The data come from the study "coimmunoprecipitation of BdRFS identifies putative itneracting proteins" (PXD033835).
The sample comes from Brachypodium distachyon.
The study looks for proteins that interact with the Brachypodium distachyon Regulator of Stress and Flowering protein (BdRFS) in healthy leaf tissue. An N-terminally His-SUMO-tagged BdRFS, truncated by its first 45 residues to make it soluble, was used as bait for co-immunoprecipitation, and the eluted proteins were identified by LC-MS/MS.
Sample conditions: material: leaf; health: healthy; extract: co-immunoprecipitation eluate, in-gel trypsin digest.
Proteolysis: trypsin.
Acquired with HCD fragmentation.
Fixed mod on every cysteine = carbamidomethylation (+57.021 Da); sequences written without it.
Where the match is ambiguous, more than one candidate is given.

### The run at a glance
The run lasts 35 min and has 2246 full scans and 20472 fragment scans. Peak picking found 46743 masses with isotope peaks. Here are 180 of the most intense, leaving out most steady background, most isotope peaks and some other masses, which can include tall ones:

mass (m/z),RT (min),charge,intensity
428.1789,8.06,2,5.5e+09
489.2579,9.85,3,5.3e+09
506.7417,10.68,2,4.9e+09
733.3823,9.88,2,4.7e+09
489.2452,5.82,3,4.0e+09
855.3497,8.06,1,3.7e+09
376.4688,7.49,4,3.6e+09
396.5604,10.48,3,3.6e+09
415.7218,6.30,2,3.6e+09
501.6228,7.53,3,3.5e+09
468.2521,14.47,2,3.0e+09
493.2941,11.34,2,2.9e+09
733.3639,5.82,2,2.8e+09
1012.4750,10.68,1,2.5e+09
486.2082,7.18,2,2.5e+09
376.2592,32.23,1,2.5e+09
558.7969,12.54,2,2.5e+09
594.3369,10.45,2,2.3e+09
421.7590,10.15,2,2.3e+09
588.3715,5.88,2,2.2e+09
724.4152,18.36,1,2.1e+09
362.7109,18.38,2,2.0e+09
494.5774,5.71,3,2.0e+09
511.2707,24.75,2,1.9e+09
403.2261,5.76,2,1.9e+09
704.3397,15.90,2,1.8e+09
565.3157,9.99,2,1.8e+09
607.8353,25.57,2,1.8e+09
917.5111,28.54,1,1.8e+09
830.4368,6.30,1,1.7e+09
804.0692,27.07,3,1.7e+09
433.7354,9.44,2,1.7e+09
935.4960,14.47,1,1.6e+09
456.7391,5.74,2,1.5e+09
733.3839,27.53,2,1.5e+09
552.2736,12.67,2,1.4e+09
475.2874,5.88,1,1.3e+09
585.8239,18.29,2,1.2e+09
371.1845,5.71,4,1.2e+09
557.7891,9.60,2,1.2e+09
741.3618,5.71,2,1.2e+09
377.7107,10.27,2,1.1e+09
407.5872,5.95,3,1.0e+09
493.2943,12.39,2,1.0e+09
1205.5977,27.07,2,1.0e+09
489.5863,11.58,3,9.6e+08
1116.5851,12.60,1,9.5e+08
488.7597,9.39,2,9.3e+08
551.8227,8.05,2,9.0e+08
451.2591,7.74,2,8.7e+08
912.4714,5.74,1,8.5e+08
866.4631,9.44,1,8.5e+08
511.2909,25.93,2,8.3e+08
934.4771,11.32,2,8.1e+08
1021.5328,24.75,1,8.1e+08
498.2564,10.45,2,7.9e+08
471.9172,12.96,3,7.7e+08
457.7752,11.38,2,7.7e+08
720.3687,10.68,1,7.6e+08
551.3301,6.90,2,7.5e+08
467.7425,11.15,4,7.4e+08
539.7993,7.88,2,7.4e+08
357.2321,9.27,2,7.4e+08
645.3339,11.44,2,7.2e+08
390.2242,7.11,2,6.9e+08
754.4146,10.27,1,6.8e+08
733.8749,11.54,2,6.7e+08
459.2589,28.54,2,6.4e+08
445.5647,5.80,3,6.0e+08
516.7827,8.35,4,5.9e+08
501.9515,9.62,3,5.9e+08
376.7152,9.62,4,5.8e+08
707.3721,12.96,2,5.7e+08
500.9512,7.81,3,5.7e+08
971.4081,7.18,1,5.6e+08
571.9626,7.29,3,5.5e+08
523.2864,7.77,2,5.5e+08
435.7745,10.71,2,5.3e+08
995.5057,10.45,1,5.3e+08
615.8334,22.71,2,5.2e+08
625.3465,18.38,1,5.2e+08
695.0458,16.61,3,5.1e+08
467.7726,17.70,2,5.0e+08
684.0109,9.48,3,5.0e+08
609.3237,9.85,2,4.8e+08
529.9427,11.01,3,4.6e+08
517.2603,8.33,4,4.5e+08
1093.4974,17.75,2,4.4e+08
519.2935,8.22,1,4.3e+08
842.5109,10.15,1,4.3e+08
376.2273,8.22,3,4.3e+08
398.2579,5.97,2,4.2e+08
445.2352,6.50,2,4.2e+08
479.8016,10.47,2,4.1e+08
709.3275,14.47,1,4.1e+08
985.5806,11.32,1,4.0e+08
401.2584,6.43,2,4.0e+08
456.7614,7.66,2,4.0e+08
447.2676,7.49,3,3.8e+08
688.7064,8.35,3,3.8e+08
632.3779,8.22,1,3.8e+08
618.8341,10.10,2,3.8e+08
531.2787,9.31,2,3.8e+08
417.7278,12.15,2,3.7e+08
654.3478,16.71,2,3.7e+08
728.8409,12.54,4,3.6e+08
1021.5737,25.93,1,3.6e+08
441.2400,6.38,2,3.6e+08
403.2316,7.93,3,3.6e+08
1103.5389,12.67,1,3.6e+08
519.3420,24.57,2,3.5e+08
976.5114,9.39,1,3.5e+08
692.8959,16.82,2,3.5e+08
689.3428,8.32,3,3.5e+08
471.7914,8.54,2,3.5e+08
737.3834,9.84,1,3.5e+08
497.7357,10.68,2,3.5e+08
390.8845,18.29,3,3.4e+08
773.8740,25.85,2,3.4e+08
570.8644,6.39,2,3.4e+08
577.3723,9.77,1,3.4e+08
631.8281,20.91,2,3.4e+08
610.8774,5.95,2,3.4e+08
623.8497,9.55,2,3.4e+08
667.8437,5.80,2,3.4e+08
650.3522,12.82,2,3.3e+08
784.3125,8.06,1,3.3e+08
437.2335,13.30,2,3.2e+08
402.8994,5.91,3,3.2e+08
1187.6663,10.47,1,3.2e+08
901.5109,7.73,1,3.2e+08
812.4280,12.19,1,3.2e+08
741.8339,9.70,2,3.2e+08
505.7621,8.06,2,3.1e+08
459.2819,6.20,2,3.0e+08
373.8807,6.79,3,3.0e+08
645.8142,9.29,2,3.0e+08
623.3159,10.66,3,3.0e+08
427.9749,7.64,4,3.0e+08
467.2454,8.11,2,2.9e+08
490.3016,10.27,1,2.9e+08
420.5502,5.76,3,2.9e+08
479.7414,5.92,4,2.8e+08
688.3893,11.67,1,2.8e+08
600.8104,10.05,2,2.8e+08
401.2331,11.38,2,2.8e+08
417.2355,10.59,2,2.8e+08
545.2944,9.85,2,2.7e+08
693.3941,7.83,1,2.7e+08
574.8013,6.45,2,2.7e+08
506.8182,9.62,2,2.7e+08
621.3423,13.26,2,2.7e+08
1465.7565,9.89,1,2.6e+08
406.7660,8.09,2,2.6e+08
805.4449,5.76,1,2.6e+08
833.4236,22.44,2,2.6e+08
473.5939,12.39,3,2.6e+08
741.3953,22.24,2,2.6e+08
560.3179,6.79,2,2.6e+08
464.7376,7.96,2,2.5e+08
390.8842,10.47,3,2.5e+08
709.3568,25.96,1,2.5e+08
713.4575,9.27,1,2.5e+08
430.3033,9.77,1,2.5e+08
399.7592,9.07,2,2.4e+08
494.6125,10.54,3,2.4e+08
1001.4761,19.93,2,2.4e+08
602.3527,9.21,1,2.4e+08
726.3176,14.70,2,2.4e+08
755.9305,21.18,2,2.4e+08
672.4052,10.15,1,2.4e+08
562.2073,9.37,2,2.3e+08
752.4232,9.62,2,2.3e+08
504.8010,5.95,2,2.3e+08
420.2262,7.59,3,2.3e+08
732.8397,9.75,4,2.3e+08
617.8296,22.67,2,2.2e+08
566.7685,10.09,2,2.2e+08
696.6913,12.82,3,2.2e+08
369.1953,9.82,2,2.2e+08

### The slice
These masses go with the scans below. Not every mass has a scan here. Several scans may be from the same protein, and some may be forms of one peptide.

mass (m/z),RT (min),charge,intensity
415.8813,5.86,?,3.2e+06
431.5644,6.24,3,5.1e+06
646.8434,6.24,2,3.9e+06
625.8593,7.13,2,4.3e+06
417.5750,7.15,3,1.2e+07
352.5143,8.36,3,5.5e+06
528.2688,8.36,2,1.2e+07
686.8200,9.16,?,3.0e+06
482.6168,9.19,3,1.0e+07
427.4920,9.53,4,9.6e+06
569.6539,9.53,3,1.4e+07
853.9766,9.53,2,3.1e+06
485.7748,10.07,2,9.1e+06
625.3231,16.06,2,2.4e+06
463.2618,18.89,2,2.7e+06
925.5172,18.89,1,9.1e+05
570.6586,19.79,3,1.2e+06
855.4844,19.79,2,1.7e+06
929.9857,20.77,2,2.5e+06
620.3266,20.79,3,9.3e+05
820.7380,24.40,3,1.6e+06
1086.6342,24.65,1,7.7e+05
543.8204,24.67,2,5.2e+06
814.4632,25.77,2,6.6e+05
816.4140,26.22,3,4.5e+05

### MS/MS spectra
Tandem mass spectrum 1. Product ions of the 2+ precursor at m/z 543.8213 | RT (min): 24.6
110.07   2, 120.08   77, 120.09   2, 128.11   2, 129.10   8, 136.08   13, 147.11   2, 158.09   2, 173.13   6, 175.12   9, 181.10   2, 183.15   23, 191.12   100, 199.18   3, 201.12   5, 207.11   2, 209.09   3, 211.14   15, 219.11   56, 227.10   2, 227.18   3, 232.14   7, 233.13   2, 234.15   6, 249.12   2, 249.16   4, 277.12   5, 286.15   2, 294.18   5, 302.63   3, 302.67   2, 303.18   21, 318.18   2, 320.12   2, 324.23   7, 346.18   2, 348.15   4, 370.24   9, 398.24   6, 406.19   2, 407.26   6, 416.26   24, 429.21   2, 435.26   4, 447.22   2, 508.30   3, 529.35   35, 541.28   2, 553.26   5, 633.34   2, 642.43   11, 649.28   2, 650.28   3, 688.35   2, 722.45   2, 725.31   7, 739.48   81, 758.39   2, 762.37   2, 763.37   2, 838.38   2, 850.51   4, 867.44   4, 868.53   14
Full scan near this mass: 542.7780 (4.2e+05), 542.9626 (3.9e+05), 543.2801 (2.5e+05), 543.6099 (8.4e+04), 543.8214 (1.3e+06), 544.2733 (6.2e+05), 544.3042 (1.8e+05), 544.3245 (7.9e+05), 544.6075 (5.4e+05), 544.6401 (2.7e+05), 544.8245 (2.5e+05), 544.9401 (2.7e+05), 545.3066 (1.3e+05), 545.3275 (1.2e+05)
What each peak is:
- immonium F, 120.08
- y1-NH3, 158.09
- y1, 175.12
- internal-PI-CO, 183.15
- a2, 191.12
- internal-IL-CO, 199.18
- internal-EP-H2O, 209.09
- internal-PI, 211.14
- b2, 219.11
- internal-EP, 227.10
- internal-IL, 227.18
- y2, 232.14
- internal-FE-CO, 249.12
- internal-FE, 277.12
- y3-NH3, 286.15
- y3, 303.18
- internal-PIL, 324.23
- b3, 348.15
- y7²⁺, 370.24
- y4, 416.26
- y9²⁺, 508.30
- y5, 529.35
- y6, 642.43
- y7-NH3, 722.45
- y7, 739.48
- y8-H2O, 850.51
- y8, 868.53
Candidates, best first:
#1 AFEPILLAGR | 0.99
Protein: 40S ribosomal protein S16 (LOC100835886, I1INP1)

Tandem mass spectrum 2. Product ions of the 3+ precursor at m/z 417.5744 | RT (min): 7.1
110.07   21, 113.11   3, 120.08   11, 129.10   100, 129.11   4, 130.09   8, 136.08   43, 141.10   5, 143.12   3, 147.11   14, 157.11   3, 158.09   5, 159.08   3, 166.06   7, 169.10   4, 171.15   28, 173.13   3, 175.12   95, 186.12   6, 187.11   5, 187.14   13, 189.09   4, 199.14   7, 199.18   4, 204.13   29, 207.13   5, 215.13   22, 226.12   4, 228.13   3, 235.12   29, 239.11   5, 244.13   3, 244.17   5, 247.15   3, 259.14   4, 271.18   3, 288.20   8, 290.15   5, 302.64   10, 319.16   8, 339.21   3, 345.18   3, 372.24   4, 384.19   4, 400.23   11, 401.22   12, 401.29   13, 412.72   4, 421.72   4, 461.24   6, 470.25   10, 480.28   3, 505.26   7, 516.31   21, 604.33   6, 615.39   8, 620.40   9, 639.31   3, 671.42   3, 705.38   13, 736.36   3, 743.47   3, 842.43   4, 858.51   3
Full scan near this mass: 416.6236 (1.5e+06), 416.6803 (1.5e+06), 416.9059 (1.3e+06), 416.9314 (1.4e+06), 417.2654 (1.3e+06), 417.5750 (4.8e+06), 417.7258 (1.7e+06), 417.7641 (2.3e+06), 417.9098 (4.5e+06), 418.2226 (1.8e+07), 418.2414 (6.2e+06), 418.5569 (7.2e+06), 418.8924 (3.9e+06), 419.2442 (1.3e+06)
What each peak is:
- immonium R, 129.11
- immonium Y, 136.08
- y1-H2O, 157.11
- y1-NH3, 158.09
- y1, 175.12
- y2-NH3, 271.18
- y2, 288.20
- internal-KTD, 345.18
- y6²⁺, 372.24
- y3, 401.29
- y8²⁺, 480.28
- y4, 516.31
- y5, 615.39
- y6, 743.47
- y7, 858.51
Candidates, best first:
#1 YKTDKVDLLR | 0.98
Protein: glutathione transferase (LOC100841218, I1HFD6)

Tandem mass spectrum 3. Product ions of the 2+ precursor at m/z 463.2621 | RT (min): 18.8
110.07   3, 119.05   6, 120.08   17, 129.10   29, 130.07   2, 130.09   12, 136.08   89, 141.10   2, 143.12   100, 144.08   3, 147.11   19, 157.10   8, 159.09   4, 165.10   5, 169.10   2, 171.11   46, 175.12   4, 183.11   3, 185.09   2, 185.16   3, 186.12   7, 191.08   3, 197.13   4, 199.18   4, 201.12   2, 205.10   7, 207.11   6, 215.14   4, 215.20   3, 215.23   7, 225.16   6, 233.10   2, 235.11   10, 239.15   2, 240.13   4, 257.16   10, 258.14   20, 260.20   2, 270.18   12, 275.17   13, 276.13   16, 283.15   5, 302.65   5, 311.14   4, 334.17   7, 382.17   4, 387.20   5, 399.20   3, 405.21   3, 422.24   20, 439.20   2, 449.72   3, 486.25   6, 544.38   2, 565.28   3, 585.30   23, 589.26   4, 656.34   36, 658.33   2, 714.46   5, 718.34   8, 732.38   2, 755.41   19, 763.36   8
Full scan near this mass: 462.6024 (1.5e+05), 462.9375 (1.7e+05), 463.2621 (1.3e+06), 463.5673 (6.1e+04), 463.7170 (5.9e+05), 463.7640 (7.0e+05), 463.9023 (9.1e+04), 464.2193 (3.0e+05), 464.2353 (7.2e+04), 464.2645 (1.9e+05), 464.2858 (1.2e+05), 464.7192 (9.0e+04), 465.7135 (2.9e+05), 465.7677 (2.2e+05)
What each peak is:
- immonium F, 120.08
- y1-H2O, 129.10
- y1-NH3, 130.09
- immonium Y, 136.08
- a2, 143.12
- y1, 147.11
- b2, 171.11
- internal-AY-CO, 207.11
- internal-AY, 235.11
- y2-H2O, 257.16
- y2-NH3, 258.14
- b3, 270.18
- y2, 275.17
- internal-FQ, 276.13
- internal-YF-CO, 283.15
- internal-YF, 311.14
- internal-VAY, 334.17
- internal-AYF, 382.17
- y3-NH3, 405.21
- y3, 422.24
- internal-YFQ, 439.20
- y4, 585.30
- y5, 656.34
- y6, 755.41
Candidates, best first:
#1 GLVAYFQK | 0.99
Protein: 40S ribosomal protein S16 (LOC100835886, I1INP1)

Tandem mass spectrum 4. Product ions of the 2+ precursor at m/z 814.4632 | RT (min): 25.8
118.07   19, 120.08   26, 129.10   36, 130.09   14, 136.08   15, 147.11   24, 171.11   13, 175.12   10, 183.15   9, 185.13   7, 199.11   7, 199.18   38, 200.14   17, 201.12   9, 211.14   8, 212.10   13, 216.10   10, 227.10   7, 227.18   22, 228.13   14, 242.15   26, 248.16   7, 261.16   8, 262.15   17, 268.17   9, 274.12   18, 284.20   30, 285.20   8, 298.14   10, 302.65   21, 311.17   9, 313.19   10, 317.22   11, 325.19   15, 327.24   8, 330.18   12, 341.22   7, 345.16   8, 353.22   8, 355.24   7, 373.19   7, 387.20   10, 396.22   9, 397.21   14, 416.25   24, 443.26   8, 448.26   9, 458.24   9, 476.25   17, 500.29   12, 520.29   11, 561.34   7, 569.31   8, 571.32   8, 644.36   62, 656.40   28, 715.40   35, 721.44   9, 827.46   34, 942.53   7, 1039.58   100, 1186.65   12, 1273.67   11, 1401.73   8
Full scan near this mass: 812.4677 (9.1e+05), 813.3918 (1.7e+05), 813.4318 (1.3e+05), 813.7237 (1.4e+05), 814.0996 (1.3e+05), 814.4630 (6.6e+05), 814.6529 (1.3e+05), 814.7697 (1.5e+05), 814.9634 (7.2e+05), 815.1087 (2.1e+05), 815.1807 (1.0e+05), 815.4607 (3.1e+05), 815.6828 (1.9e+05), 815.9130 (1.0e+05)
What each peak is:
- immonium F, 120.08
- y1-H2O, 129.10
- y1-NH3, 130.09
- y1, 147.11
- internal-LG, 171.11
- internal-IA, 185.13
- a2, 199.18
- internal-NI-CO, 200.14
- internal-VT, 201.12
- internal-PN, 212.10
- internal-GAS, 216.10
- b2, 227.18
- internal-NI, 228.13
- internal-LGA, 242.15
- y2, 248.16
- b3, 284.20
- internal-PAE, 298.14
- internal-PNI, 325.19
- a4, 327.24
- internal-IAPA, 353.22
- b4, 355.24
- internal-PNIA, 396.22
- internal-PAEV, 397.21
- y10²⁺, 520.29
- b6-H2O, 571.32
- y6, 644.36
- y7, 715.40
- y9, 942.53
- y10, 1039.58
- y11, 1186.65
- y14, 1401.73
Candidates, best first:
#1 LLGASFPNIAPAEVTK | 0.99
Protein: Importin N-terminal domain-containing protein (LOC100833436, A0A0Q3GNG3)

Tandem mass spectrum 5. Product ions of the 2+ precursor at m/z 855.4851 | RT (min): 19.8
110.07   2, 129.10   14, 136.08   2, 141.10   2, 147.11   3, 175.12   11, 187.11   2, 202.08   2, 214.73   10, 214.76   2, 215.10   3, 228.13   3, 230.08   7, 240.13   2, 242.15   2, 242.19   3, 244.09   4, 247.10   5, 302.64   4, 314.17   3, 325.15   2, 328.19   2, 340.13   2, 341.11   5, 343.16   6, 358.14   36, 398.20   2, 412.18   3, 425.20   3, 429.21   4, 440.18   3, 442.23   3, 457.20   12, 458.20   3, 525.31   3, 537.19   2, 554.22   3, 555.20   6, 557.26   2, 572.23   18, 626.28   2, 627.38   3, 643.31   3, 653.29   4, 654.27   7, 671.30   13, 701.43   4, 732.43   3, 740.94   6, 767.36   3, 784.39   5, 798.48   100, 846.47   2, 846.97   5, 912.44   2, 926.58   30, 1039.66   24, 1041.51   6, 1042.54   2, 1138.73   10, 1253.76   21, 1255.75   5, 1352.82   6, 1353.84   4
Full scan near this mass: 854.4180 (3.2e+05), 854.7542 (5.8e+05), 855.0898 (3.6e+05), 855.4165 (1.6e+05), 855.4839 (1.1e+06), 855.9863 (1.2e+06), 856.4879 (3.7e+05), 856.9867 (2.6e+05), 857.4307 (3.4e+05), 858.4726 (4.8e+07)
What each peak is:
- y1, 175.12
- internal-VD-CO, 187.11
- a2, 202.08
- internal-VD, 215.10
- internal-QV, 228.13
- b2, 230.08
- internal-LK, 242.19
- internal-DQ, 244.09
- internal-VDV, 314.17
- internal-DVL, 328.19
- b3-H2O, 340.13
- b3-NH3, 341.11
- internal-DQV, 343.16
- b3, 358.14
- internal-PGATA, 398.20
- a4, 429.21
- b4-NH3, 440.18
- internal-QVDV, 442.23
- b4, 457.20
- b5-H2O, 554.22
- b5-NH3, 555.20
- b5, 572.23
- y12²⁺, 627.38
- a6, 643.31
- b6-H2O, 653.29
- b6-NH3, 654.27
- b6, 671.30
- y7, 701.43
- y14-NH3²⁺, 732.43
- y14²⁺, 740.94
- b7-NH3, 767.36
- b7, 784.39
- y8, 798.48
- parent-H2O²⁺, 846.47
- parent-NH3²⁺, 846.97
- y9, 926.58
- y10, 1039.66
- y11, 1138.73
- y12, 1253.76
- y13, 1352.82
Candidates, best first:
#1 NDQVDVLKPGATAILR | 0.99
Protein: Single-stranded DNA binding protein Ssb-like OB fold domain-containing protein (LOC100822424, I1HDQ6)

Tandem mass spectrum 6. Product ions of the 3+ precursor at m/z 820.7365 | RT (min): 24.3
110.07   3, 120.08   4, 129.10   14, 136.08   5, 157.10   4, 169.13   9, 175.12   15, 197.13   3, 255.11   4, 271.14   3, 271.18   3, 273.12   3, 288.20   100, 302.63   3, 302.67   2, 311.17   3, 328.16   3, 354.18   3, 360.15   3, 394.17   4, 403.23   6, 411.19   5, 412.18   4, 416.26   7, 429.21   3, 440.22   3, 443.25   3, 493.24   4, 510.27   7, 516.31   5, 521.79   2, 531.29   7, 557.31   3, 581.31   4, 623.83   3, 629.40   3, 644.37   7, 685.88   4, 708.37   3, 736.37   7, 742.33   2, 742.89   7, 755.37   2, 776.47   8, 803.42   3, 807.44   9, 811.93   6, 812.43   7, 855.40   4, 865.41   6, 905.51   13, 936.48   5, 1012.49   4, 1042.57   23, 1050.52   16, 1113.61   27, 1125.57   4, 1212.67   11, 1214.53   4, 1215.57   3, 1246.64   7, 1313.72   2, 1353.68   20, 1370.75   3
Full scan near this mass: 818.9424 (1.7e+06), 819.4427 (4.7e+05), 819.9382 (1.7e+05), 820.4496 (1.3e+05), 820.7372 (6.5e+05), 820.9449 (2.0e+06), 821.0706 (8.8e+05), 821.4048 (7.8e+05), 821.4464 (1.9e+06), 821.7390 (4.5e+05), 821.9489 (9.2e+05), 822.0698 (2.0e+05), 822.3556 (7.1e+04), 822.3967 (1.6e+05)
What each peak is:
- immonium F, 120.08
- immonium Y, 136.08
- y1, 175.12
- y4, 416.26
- y5, 531.29
- y11²⁺, 623.83
- y6, 644.37
- b6, 742.33
- y7, 807.44
- b7, 855.40
- y8, 936.48
- y9, 1050.52
- y11, 1246.64
Candidates, best first:
#1 FKDGYMISSGQPVNEYIDAAVR | 0.90
Protein: 30S ribosomal protein S3, chloroplastic (LOC100829722, I1I1A9)

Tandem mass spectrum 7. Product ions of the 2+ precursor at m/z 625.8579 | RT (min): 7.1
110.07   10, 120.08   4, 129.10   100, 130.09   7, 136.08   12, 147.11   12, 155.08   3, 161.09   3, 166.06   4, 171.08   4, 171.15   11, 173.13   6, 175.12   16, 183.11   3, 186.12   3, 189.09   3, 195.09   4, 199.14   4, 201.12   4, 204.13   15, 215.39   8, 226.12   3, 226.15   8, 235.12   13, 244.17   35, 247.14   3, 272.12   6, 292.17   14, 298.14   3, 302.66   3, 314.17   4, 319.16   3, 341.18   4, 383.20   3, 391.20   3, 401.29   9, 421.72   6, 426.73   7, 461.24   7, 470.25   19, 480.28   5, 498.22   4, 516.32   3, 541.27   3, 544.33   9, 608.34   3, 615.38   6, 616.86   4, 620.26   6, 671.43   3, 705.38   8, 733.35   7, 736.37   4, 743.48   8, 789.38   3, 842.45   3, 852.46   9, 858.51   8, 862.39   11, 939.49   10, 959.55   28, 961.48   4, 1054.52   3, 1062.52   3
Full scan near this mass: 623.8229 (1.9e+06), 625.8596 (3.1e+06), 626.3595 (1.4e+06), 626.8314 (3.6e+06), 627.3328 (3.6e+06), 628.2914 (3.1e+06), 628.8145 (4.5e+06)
Same neutral mass as scan 2, in a different charge state and at about the same time. Shared peaks include that scan's y1, y3, y4, y5, y6, y7 and y8²⁺.
What each peak is:
- immonium Y, 136.08
- y1, 175.12
- b2, 292.17
- y3, 401.29
- y8²⁺, 480.28
- y4, 516.32
- y9²⁺, 544.33
- y5, 615.38
- y6, 743.48
- y7, 858.51
- y8, 959.55
Candidates, best first:
#1 YKTDKVDLLR | 0.99
Protein: glutathione transferase (LOC100841218, I1HFD6)
Likely co-fragmented peptide: VVDPHTVSVDGK (2+, m/z 626.83): y1 147.11, b2 199.14, y2 204.13, b3 314.17, y3 319.16, y7 705.38, y9 939.49, y10 1054.52

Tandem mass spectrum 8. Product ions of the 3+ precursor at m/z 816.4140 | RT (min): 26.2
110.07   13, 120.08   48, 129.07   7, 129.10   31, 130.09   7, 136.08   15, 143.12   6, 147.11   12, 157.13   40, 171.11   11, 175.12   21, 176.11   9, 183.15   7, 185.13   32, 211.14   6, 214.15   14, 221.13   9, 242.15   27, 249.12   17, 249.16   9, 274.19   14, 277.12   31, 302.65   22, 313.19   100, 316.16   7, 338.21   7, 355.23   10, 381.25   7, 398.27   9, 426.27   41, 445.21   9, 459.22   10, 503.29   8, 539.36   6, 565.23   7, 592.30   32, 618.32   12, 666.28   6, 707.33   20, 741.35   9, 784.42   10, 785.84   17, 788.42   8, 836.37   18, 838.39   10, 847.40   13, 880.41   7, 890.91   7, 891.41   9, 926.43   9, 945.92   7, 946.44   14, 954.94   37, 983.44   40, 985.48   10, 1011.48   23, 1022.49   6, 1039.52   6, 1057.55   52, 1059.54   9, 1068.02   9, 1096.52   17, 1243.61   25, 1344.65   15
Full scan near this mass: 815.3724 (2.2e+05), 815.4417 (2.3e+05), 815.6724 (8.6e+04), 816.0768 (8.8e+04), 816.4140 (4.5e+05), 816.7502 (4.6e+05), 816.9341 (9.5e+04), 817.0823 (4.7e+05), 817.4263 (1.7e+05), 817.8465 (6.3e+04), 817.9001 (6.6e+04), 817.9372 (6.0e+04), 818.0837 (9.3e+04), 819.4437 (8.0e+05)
What each peak is:
- immonium H, 110.07
- immonium F, 120.08
- internal-GA, 129.07
- internal-IG-CO, 143.12
- a2, 157.13
- internal-IG, 171.11
- y1, 175.12
- b2, 185.13
- internal-LQ-CO, 214.15
- internal-TF-CO, 221.13
- internal-LQ, 242.15
- internal-TF, 249.12
- y2, 274.19
- internal-FE, 277.12
- b3, 313.19
- internal-LQL, 355.23
- a4, 398.27
- b4, 426.27
- b5, 539.36
- y6, 592.30
- y7, 707.33
- y13²⁺, 741.35
- y8, 836.37
- y15-H2O²⁺, 838.39
- y15²⁺, 847.40
- y16²⁺, 890.91
- y16²⁺ M+1, 891.41
- y17²⁺, 926.43
- y18-H2O²⁺, 945.92
- y18-NH3²⁺, 946.44
- y18²⁺, 954.94
- y9, 983.44
- y19²⁺, 1011.48
- y20²⁺, 1068.02
- y10, 1096.52
- y12, 1344.65
Candidates, best first:
#1 ALQLIGASPDHTFIFEDSSSGVR | 0.99
Protein: Haloacid dehalogenase-like hydrolase domain-containing protein Sgpp (LOC100831053, A0A0Q3FIK9)

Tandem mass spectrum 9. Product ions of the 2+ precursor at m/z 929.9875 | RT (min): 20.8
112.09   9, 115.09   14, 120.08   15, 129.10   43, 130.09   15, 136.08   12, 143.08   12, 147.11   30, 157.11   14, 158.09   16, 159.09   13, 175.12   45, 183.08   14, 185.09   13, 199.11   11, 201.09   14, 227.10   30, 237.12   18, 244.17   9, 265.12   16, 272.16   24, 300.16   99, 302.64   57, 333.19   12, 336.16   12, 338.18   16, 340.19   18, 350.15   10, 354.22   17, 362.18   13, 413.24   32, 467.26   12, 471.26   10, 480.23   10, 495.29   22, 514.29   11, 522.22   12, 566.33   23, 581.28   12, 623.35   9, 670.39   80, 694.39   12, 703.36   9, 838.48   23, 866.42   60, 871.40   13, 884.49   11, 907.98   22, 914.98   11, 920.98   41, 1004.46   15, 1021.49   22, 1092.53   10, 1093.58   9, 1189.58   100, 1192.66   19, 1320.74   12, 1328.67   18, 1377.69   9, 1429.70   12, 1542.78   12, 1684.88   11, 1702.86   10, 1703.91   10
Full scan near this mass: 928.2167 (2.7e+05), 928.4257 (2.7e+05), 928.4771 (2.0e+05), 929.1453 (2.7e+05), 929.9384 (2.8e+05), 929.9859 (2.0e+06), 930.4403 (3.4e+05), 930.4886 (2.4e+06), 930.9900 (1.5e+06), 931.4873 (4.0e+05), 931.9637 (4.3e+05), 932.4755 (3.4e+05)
What each peak is:
- immonium R-NH3, 112.09
- immonium F, 120.08
- y1-H2O, 157.11
- y1-NH3, 158.09
- y1, 175.12
- b2-H2O, 183.08
- b2, 201.09
- a3, 272.16
- b3, 300.16
- y3-NH3, 362.18
- b4, 413.24
- b5, 514.29
- y4-NH3, 522.22
- b6, 670.39
- b8, 838.48
- parent-H2O²⁺, 920.98
- y9-NH3, 1004.46
- y9, 1021.49
- y10, 1092.53
- y11, 1189.58
- b12, 1192.66
- b13, 1320.74
- y12-NH3, 1328.67
- y13-NH3, 1429.70
- y14-NH3, 1542.78
- b16, 1684.88
Candidates, best first:
#1 (ac)-SAVLTRPAPGTVQCFGR | 0.99
Protein: 40S ribosomal protein S16 (LOC100835886, I1INP1)

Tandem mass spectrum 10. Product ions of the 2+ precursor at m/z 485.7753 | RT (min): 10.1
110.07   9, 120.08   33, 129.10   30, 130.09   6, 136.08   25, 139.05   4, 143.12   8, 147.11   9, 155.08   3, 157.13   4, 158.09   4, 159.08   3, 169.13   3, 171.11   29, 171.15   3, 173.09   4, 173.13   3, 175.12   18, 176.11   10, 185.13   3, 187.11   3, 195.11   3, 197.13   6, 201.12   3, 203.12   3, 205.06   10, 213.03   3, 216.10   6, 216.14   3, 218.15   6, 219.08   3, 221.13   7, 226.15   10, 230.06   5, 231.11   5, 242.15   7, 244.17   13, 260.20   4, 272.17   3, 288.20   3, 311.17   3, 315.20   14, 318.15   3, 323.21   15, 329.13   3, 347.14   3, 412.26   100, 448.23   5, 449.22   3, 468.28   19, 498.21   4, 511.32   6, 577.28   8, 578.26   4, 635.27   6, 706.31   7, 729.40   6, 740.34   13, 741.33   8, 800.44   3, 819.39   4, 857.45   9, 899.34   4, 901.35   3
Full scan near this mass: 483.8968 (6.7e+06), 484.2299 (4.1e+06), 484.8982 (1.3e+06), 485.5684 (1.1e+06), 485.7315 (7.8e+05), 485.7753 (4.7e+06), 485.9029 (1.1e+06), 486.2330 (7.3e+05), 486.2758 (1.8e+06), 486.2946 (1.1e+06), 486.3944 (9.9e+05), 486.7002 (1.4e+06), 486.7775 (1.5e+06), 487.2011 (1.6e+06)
What each peak is:
- a2, 143.12
- b2, 171.11
- y2-NH3, 201.12
- internal-GAS, 216.10
- y2, 218.15
- b3, 242.15
- b4-H2O, 311.17
- y3, 315.20
- internal-SMV, 318.15
- internal-PPK, 323.21
- internal-GASM, 347.14
- y4, 412.26
- y5, 511.32
- y7, 729.40
- y8, 800.44
- y9, 857.45
Candidates, best first:
#1 LGASMVPPKA | 0.99
Protein: glutathione transferase (LOC100841218, I1HFD6)

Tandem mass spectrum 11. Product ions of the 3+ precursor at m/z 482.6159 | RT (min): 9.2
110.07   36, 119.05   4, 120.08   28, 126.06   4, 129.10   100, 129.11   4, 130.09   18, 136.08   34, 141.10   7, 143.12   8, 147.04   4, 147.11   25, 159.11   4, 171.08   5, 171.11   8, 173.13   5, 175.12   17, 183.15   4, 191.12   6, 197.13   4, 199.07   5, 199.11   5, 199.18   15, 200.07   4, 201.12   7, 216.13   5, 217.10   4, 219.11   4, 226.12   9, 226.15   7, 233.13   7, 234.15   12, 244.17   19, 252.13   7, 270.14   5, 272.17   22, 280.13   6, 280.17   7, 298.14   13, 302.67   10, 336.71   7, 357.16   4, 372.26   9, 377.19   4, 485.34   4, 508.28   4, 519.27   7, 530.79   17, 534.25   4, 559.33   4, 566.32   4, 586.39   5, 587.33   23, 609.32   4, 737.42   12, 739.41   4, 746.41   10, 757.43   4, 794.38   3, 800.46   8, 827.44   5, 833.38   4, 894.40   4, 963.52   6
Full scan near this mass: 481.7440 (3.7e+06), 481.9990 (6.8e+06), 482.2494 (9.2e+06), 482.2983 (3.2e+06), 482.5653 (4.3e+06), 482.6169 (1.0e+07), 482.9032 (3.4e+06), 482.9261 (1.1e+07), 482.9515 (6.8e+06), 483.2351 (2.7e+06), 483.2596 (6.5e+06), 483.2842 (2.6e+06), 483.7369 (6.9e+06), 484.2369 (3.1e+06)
What each peak is: nothing assigned
Candidates, best first: no peptide assigned

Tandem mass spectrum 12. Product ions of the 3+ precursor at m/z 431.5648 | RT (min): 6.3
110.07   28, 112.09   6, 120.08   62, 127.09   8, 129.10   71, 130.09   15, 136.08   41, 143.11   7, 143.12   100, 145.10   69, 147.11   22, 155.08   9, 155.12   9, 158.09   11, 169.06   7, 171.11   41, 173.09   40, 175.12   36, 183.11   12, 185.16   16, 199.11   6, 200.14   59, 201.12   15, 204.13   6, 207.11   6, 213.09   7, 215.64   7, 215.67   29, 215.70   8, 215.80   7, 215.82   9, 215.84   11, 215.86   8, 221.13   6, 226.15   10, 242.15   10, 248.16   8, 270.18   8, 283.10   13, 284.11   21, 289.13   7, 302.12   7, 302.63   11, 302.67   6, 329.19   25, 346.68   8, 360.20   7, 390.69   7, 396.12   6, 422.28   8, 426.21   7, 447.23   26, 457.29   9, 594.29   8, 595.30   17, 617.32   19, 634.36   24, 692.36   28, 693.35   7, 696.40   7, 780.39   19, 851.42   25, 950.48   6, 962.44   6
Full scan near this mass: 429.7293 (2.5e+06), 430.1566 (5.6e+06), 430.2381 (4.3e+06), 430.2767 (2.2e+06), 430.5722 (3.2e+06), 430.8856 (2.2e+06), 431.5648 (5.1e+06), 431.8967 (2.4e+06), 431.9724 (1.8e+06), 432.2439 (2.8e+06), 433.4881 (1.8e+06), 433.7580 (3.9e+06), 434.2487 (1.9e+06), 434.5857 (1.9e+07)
What each peak is:
- immonium R-NH3, 112.09
- immonium Y, 136.08
- a2, 145.10
- b2-H2O, 155.08
- y1-NH3, 158.09
- b2, 173.09
- y1, 175.12
- internal-AVA, 242.15
- internal-VAV, 270.18
- y3, 329.19
- y6²⁺, 390.69
- y7²⁺, 426.21
- y4, 457.29
- y5, 617.32
- y6, 780.39
- y7, 851.42
- y8, 950.48
Candidates, best first:
#1 TAVAVAYCKPGR | 0.99
Protein: 40S ribosomal protein S16 (LOC100835886, I1INP1)

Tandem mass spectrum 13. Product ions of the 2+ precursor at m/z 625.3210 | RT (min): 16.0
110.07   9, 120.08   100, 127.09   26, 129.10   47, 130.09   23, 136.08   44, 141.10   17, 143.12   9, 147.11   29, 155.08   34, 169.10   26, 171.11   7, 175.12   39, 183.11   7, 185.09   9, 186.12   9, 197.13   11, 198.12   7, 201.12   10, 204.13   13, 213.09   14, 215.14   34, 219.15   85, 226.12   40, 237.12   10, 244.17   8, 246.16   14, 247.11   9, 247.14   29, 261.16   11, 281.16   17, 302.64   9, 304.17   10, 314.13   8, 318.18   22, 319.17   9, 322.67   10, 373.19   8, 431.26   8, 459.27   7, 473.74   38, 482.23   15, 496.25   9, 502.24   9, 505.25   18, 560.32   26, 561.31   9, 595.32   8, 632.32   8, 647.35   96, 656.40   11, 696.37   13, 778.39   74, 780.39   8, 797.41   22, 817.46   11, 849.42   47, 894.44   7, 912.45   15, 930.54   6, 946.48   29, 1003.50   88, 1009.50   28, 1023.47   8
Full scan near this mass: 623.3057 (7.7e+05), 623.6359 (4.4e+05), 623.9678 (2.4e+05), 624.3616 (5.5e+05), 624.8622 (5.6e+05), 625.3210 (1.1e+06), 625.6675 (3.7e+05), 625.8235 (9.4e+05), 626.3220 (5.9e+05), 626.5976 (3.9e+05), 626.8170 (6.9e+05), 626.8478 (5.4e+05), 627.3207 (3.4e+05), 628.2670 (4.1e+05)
What each peak is:
- immonium F, 120.08
- internal-GP-CO, 127.09
- internal-PA-CO, 141.10
- internal-VA-CO, 143.12
- internal-GP, 155.08
- internal-PA, 169.10
- internal-VA, 171.11
- y1, 175.12
- a2, 219.15
- internal-GPA, 226.12
- y2, 246.16
- b2, 247.14
- b3, 304.17
- internal-FGPA, 373.19
- y4, 459.27
- y9²⁺, 473.74
- y5, 560.32
- y6, 647.35
- y7, 778.39
- y8, 849.42
- y9, 946.48
- y10, 1003.50
Candidates, best first:
#1 VFGPAMSTNVAR | 0.99
Protein: glutathione transferase (LOC100841218, I1HFD6)
Likely co-fragmented peptide: FRETVLALGGGK (2+, m/z 624.36): y1 147.11, y2 204.13, y3 261.16, y4 318.18, y5 431.26, b7 817.46, b8 930.54

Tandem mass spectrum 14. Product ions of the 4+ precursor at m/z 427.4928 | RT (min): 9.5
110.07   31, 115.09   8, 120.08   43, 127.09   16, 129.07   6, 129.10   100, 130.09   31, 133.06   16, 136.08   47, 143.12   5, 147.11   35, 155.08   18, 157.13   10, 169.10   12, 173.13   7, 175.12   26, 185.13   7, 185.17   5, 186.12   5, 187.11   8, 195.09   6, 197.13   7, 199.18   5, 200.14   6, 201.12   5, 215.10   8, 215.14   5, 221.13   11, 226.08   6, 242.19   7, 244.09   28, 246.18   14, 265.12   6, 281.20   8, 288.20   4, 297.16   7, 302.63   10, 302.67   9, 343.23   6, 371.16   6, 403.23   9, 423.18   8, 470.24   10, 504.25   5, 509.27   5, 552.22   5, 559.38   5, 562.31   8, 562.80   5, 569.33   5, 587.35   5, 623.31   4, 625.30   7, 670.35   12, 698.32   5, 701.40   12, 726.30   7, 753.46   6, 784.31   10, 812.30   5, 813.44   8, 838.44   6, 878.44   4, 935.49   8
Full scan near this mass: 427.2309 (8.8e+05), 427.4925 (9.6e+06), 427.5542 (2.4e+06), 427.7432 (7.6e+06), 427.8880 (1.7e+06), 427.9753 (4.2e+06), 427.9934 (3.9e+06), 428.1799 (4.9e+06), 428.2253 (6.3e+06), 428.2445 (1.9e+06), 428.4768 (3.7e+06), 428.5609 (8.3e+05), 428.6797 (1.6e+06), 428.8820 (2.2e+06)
What each peak is:
- immonium H, 110.07
- y1-H2O, 129.10
- y1-NH3, 130.09
- y1, 147.11
- y3²⁺, 173.13
- a2, 187.11
- b2, 215.10
- y2, 246.18
- internal-PGTN(deam), 371.16
- y5, 559.38
- y11²⁺, 562.31
- b12²⁺, 625.30
- y7, 753.46
Candidates, best first:
#1 VDQLKPGTN(deam)GHTLVVK | 0.90
Protein: Single-stranded DNA binding protein Ssb-like OB fold domain-containing protein (LOC100822424, I1HDQ6)

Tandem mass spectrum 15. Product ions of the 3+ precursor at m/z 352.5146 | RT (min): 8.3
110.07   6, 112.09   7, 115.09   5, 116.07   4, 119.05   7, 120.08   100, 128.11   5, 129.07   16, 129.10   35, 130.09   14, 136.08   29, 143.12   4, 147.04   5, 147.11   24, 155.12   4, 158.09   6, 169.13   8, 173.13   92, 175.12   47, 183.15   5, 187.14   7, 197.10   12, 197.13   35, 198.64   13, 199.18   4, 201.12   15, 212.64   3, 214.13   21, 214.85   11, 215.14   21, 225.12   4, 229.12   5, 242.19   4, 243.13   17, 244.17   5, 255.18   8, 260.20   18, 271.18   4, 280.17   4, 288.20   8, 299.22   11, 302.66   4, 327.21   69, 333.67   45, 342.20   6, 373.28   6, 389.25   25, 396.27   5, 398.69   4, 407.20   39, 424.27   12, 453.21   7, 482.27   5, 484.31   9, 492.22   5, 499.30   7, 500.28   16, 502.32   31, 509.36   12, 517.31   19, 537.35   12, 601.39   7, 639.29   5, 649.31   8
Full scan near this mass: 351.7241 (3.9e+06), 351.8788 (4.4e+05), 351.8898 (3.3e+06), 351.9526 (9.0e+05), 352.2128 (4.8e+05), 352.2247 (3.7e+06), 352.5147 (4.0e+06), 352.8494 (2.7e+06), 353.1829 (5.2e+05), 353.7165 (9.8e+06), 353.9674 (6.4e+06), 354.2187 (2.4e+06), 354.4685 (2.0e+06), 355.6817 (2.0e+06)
What each peak is:
- immonium R-NH3, 112.09
- immonium F, 120.08
- immonium Y, 136.08
- y1-NH3, 158.09
- y1, 175.12
- a2, 215.14
- b2-H2O, 225.12
- b2, 243.13
- y5²⁺, 333.67
- y6-NH3²⁺, 398.69
- y6²⁺, 407.20
- y3, 453.21
- internal-GRYD, 492.22
- y5-NH3, 649.31
Candidates, best first:
#1 EIFGRYDR | 0.95
Protein: 40S ribosomal protein S16 (LOC100835886, I1INP1)

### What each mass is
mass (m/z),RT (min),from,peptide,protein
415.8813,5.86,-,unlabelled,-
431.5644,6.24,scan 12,TAVAVAYCKPGR,40S ribosomal protein S16 (I1INP1)
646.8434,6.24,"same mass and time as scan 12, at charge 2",TAVAVAYCKPGR,40S ribosomal protein S16 (I1INP1)
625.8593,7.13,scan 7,YKTDKVDLLR,glutathione transferase (I1HFD6)
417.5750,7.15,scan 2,YKTDKVDLLR,glutathione transferase (I1HFD6)
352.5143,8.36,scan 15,EIFGRYDR,40S ribosomal protein S16 (I1INP1)
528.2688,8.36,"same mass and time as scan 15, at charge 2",EIFGRYDR,40S ribosomal protein S16 (I1INP1)
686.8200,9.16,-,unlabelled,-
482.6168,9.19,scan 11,unlabelled,-
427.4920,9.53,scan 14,VDQLKPGTN(deam)GHTLVVK,Single-stranded DNA binding protein Ssb-like OB fold domain-containing protein (I1HDQ6)
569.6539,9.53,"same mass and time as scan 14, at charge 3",VDQLKPGTN(deam)GHTLVVK,Single-stranded DNA binding protein Ssb-like OB fold domain-containing protein (I1HDQ6)
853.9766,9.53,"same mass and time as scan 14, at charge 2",VDQLKPGTN(deam)GHTLVVK,Single-stranded DNA binding protein Ssb-like OB fold domain-containing protein (I1HDQ6)
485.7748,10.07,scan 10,LGASMVPPKA,glutathione transferase (I1HFD6)
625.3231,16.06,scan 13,VFGPAMSTNVAR,glutathione transferase (I1HFD6)
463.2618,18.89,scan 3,GLVAYFQK,40S ribosomal protein S16 (I1INP1)
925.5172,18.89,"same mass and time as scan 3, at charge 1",GLVAYFQK,40S ribosomal protein S16 (I1INP1)
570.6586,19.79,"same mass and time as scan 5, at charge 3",NDQVDVLKPGATAILR,Single-stranded DNA binding protein Ssb-like OB fold domain-containing protein (I1HDQ6)
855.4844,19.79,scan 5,NDQVDVLKPGATAILR,Single-stranded DNA binding protein Ssb-like OB fold domain-containing protein (I1HDQ6)
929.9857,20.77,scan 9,(ac)-SAVLTRPAPGTVQCFGR,40S ribosomal protein S16 (I1INP1)
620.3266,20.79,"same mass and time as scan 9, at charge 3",(ac)-SAVLTRPAPGTVQCFGR,40S ribosomal protein S16 (I1INP1)
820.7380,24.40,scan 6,FKDGYMISSGQPVNEYIDAAVR,"30S ribosomal protein S3, chloroplastic (I1I1A9)"
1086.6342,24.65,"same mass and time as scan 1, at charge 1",AFEPILLAGR,40S ribosomal protein S16 (I1INP1)
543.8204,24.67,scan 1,AFEPILLAGR,40S ribosomal protein S16 (I1INP1)
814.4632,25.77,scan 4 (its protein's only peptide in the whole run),LLGASFPNIAPAEVTK,Importin N-terminal domain-containing protein (A0A0Q3GNG3) (rests on one peptide)
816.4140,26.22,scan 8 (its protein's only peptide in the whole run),ALQLIGASPDHTFIFEDSSSGVR,Haloacid dehalogenase-like hydrolase domain-containing protein Sgpp (A0A0Q3FIK9) (rests on one peptide)

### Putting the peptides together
- Scans 1, 3, 9, 12 and 15: 5 peptides of 40S ribosomal protein S16 (LOC100835886, I1INP1). These scans cover residues 2-18, 21-32, 54-63, 94-101 and 113-120 of its 149 residues.
- Scans 2, 7, 10 and 13: 3 peptides of glutathione transferase (LOC100841218, I1HFD6). These scans cover residues 6-17, 79-88 and 210-219 of its 219 residues.
- Scans 5 and 14: 2 peptides of Single-stranded DNA binding protein Ssb-like OB fold domain-containing protein (LOC100822424, I1HDQ6). These scans cover residues 22-37 and 80-95 of its 144 residues.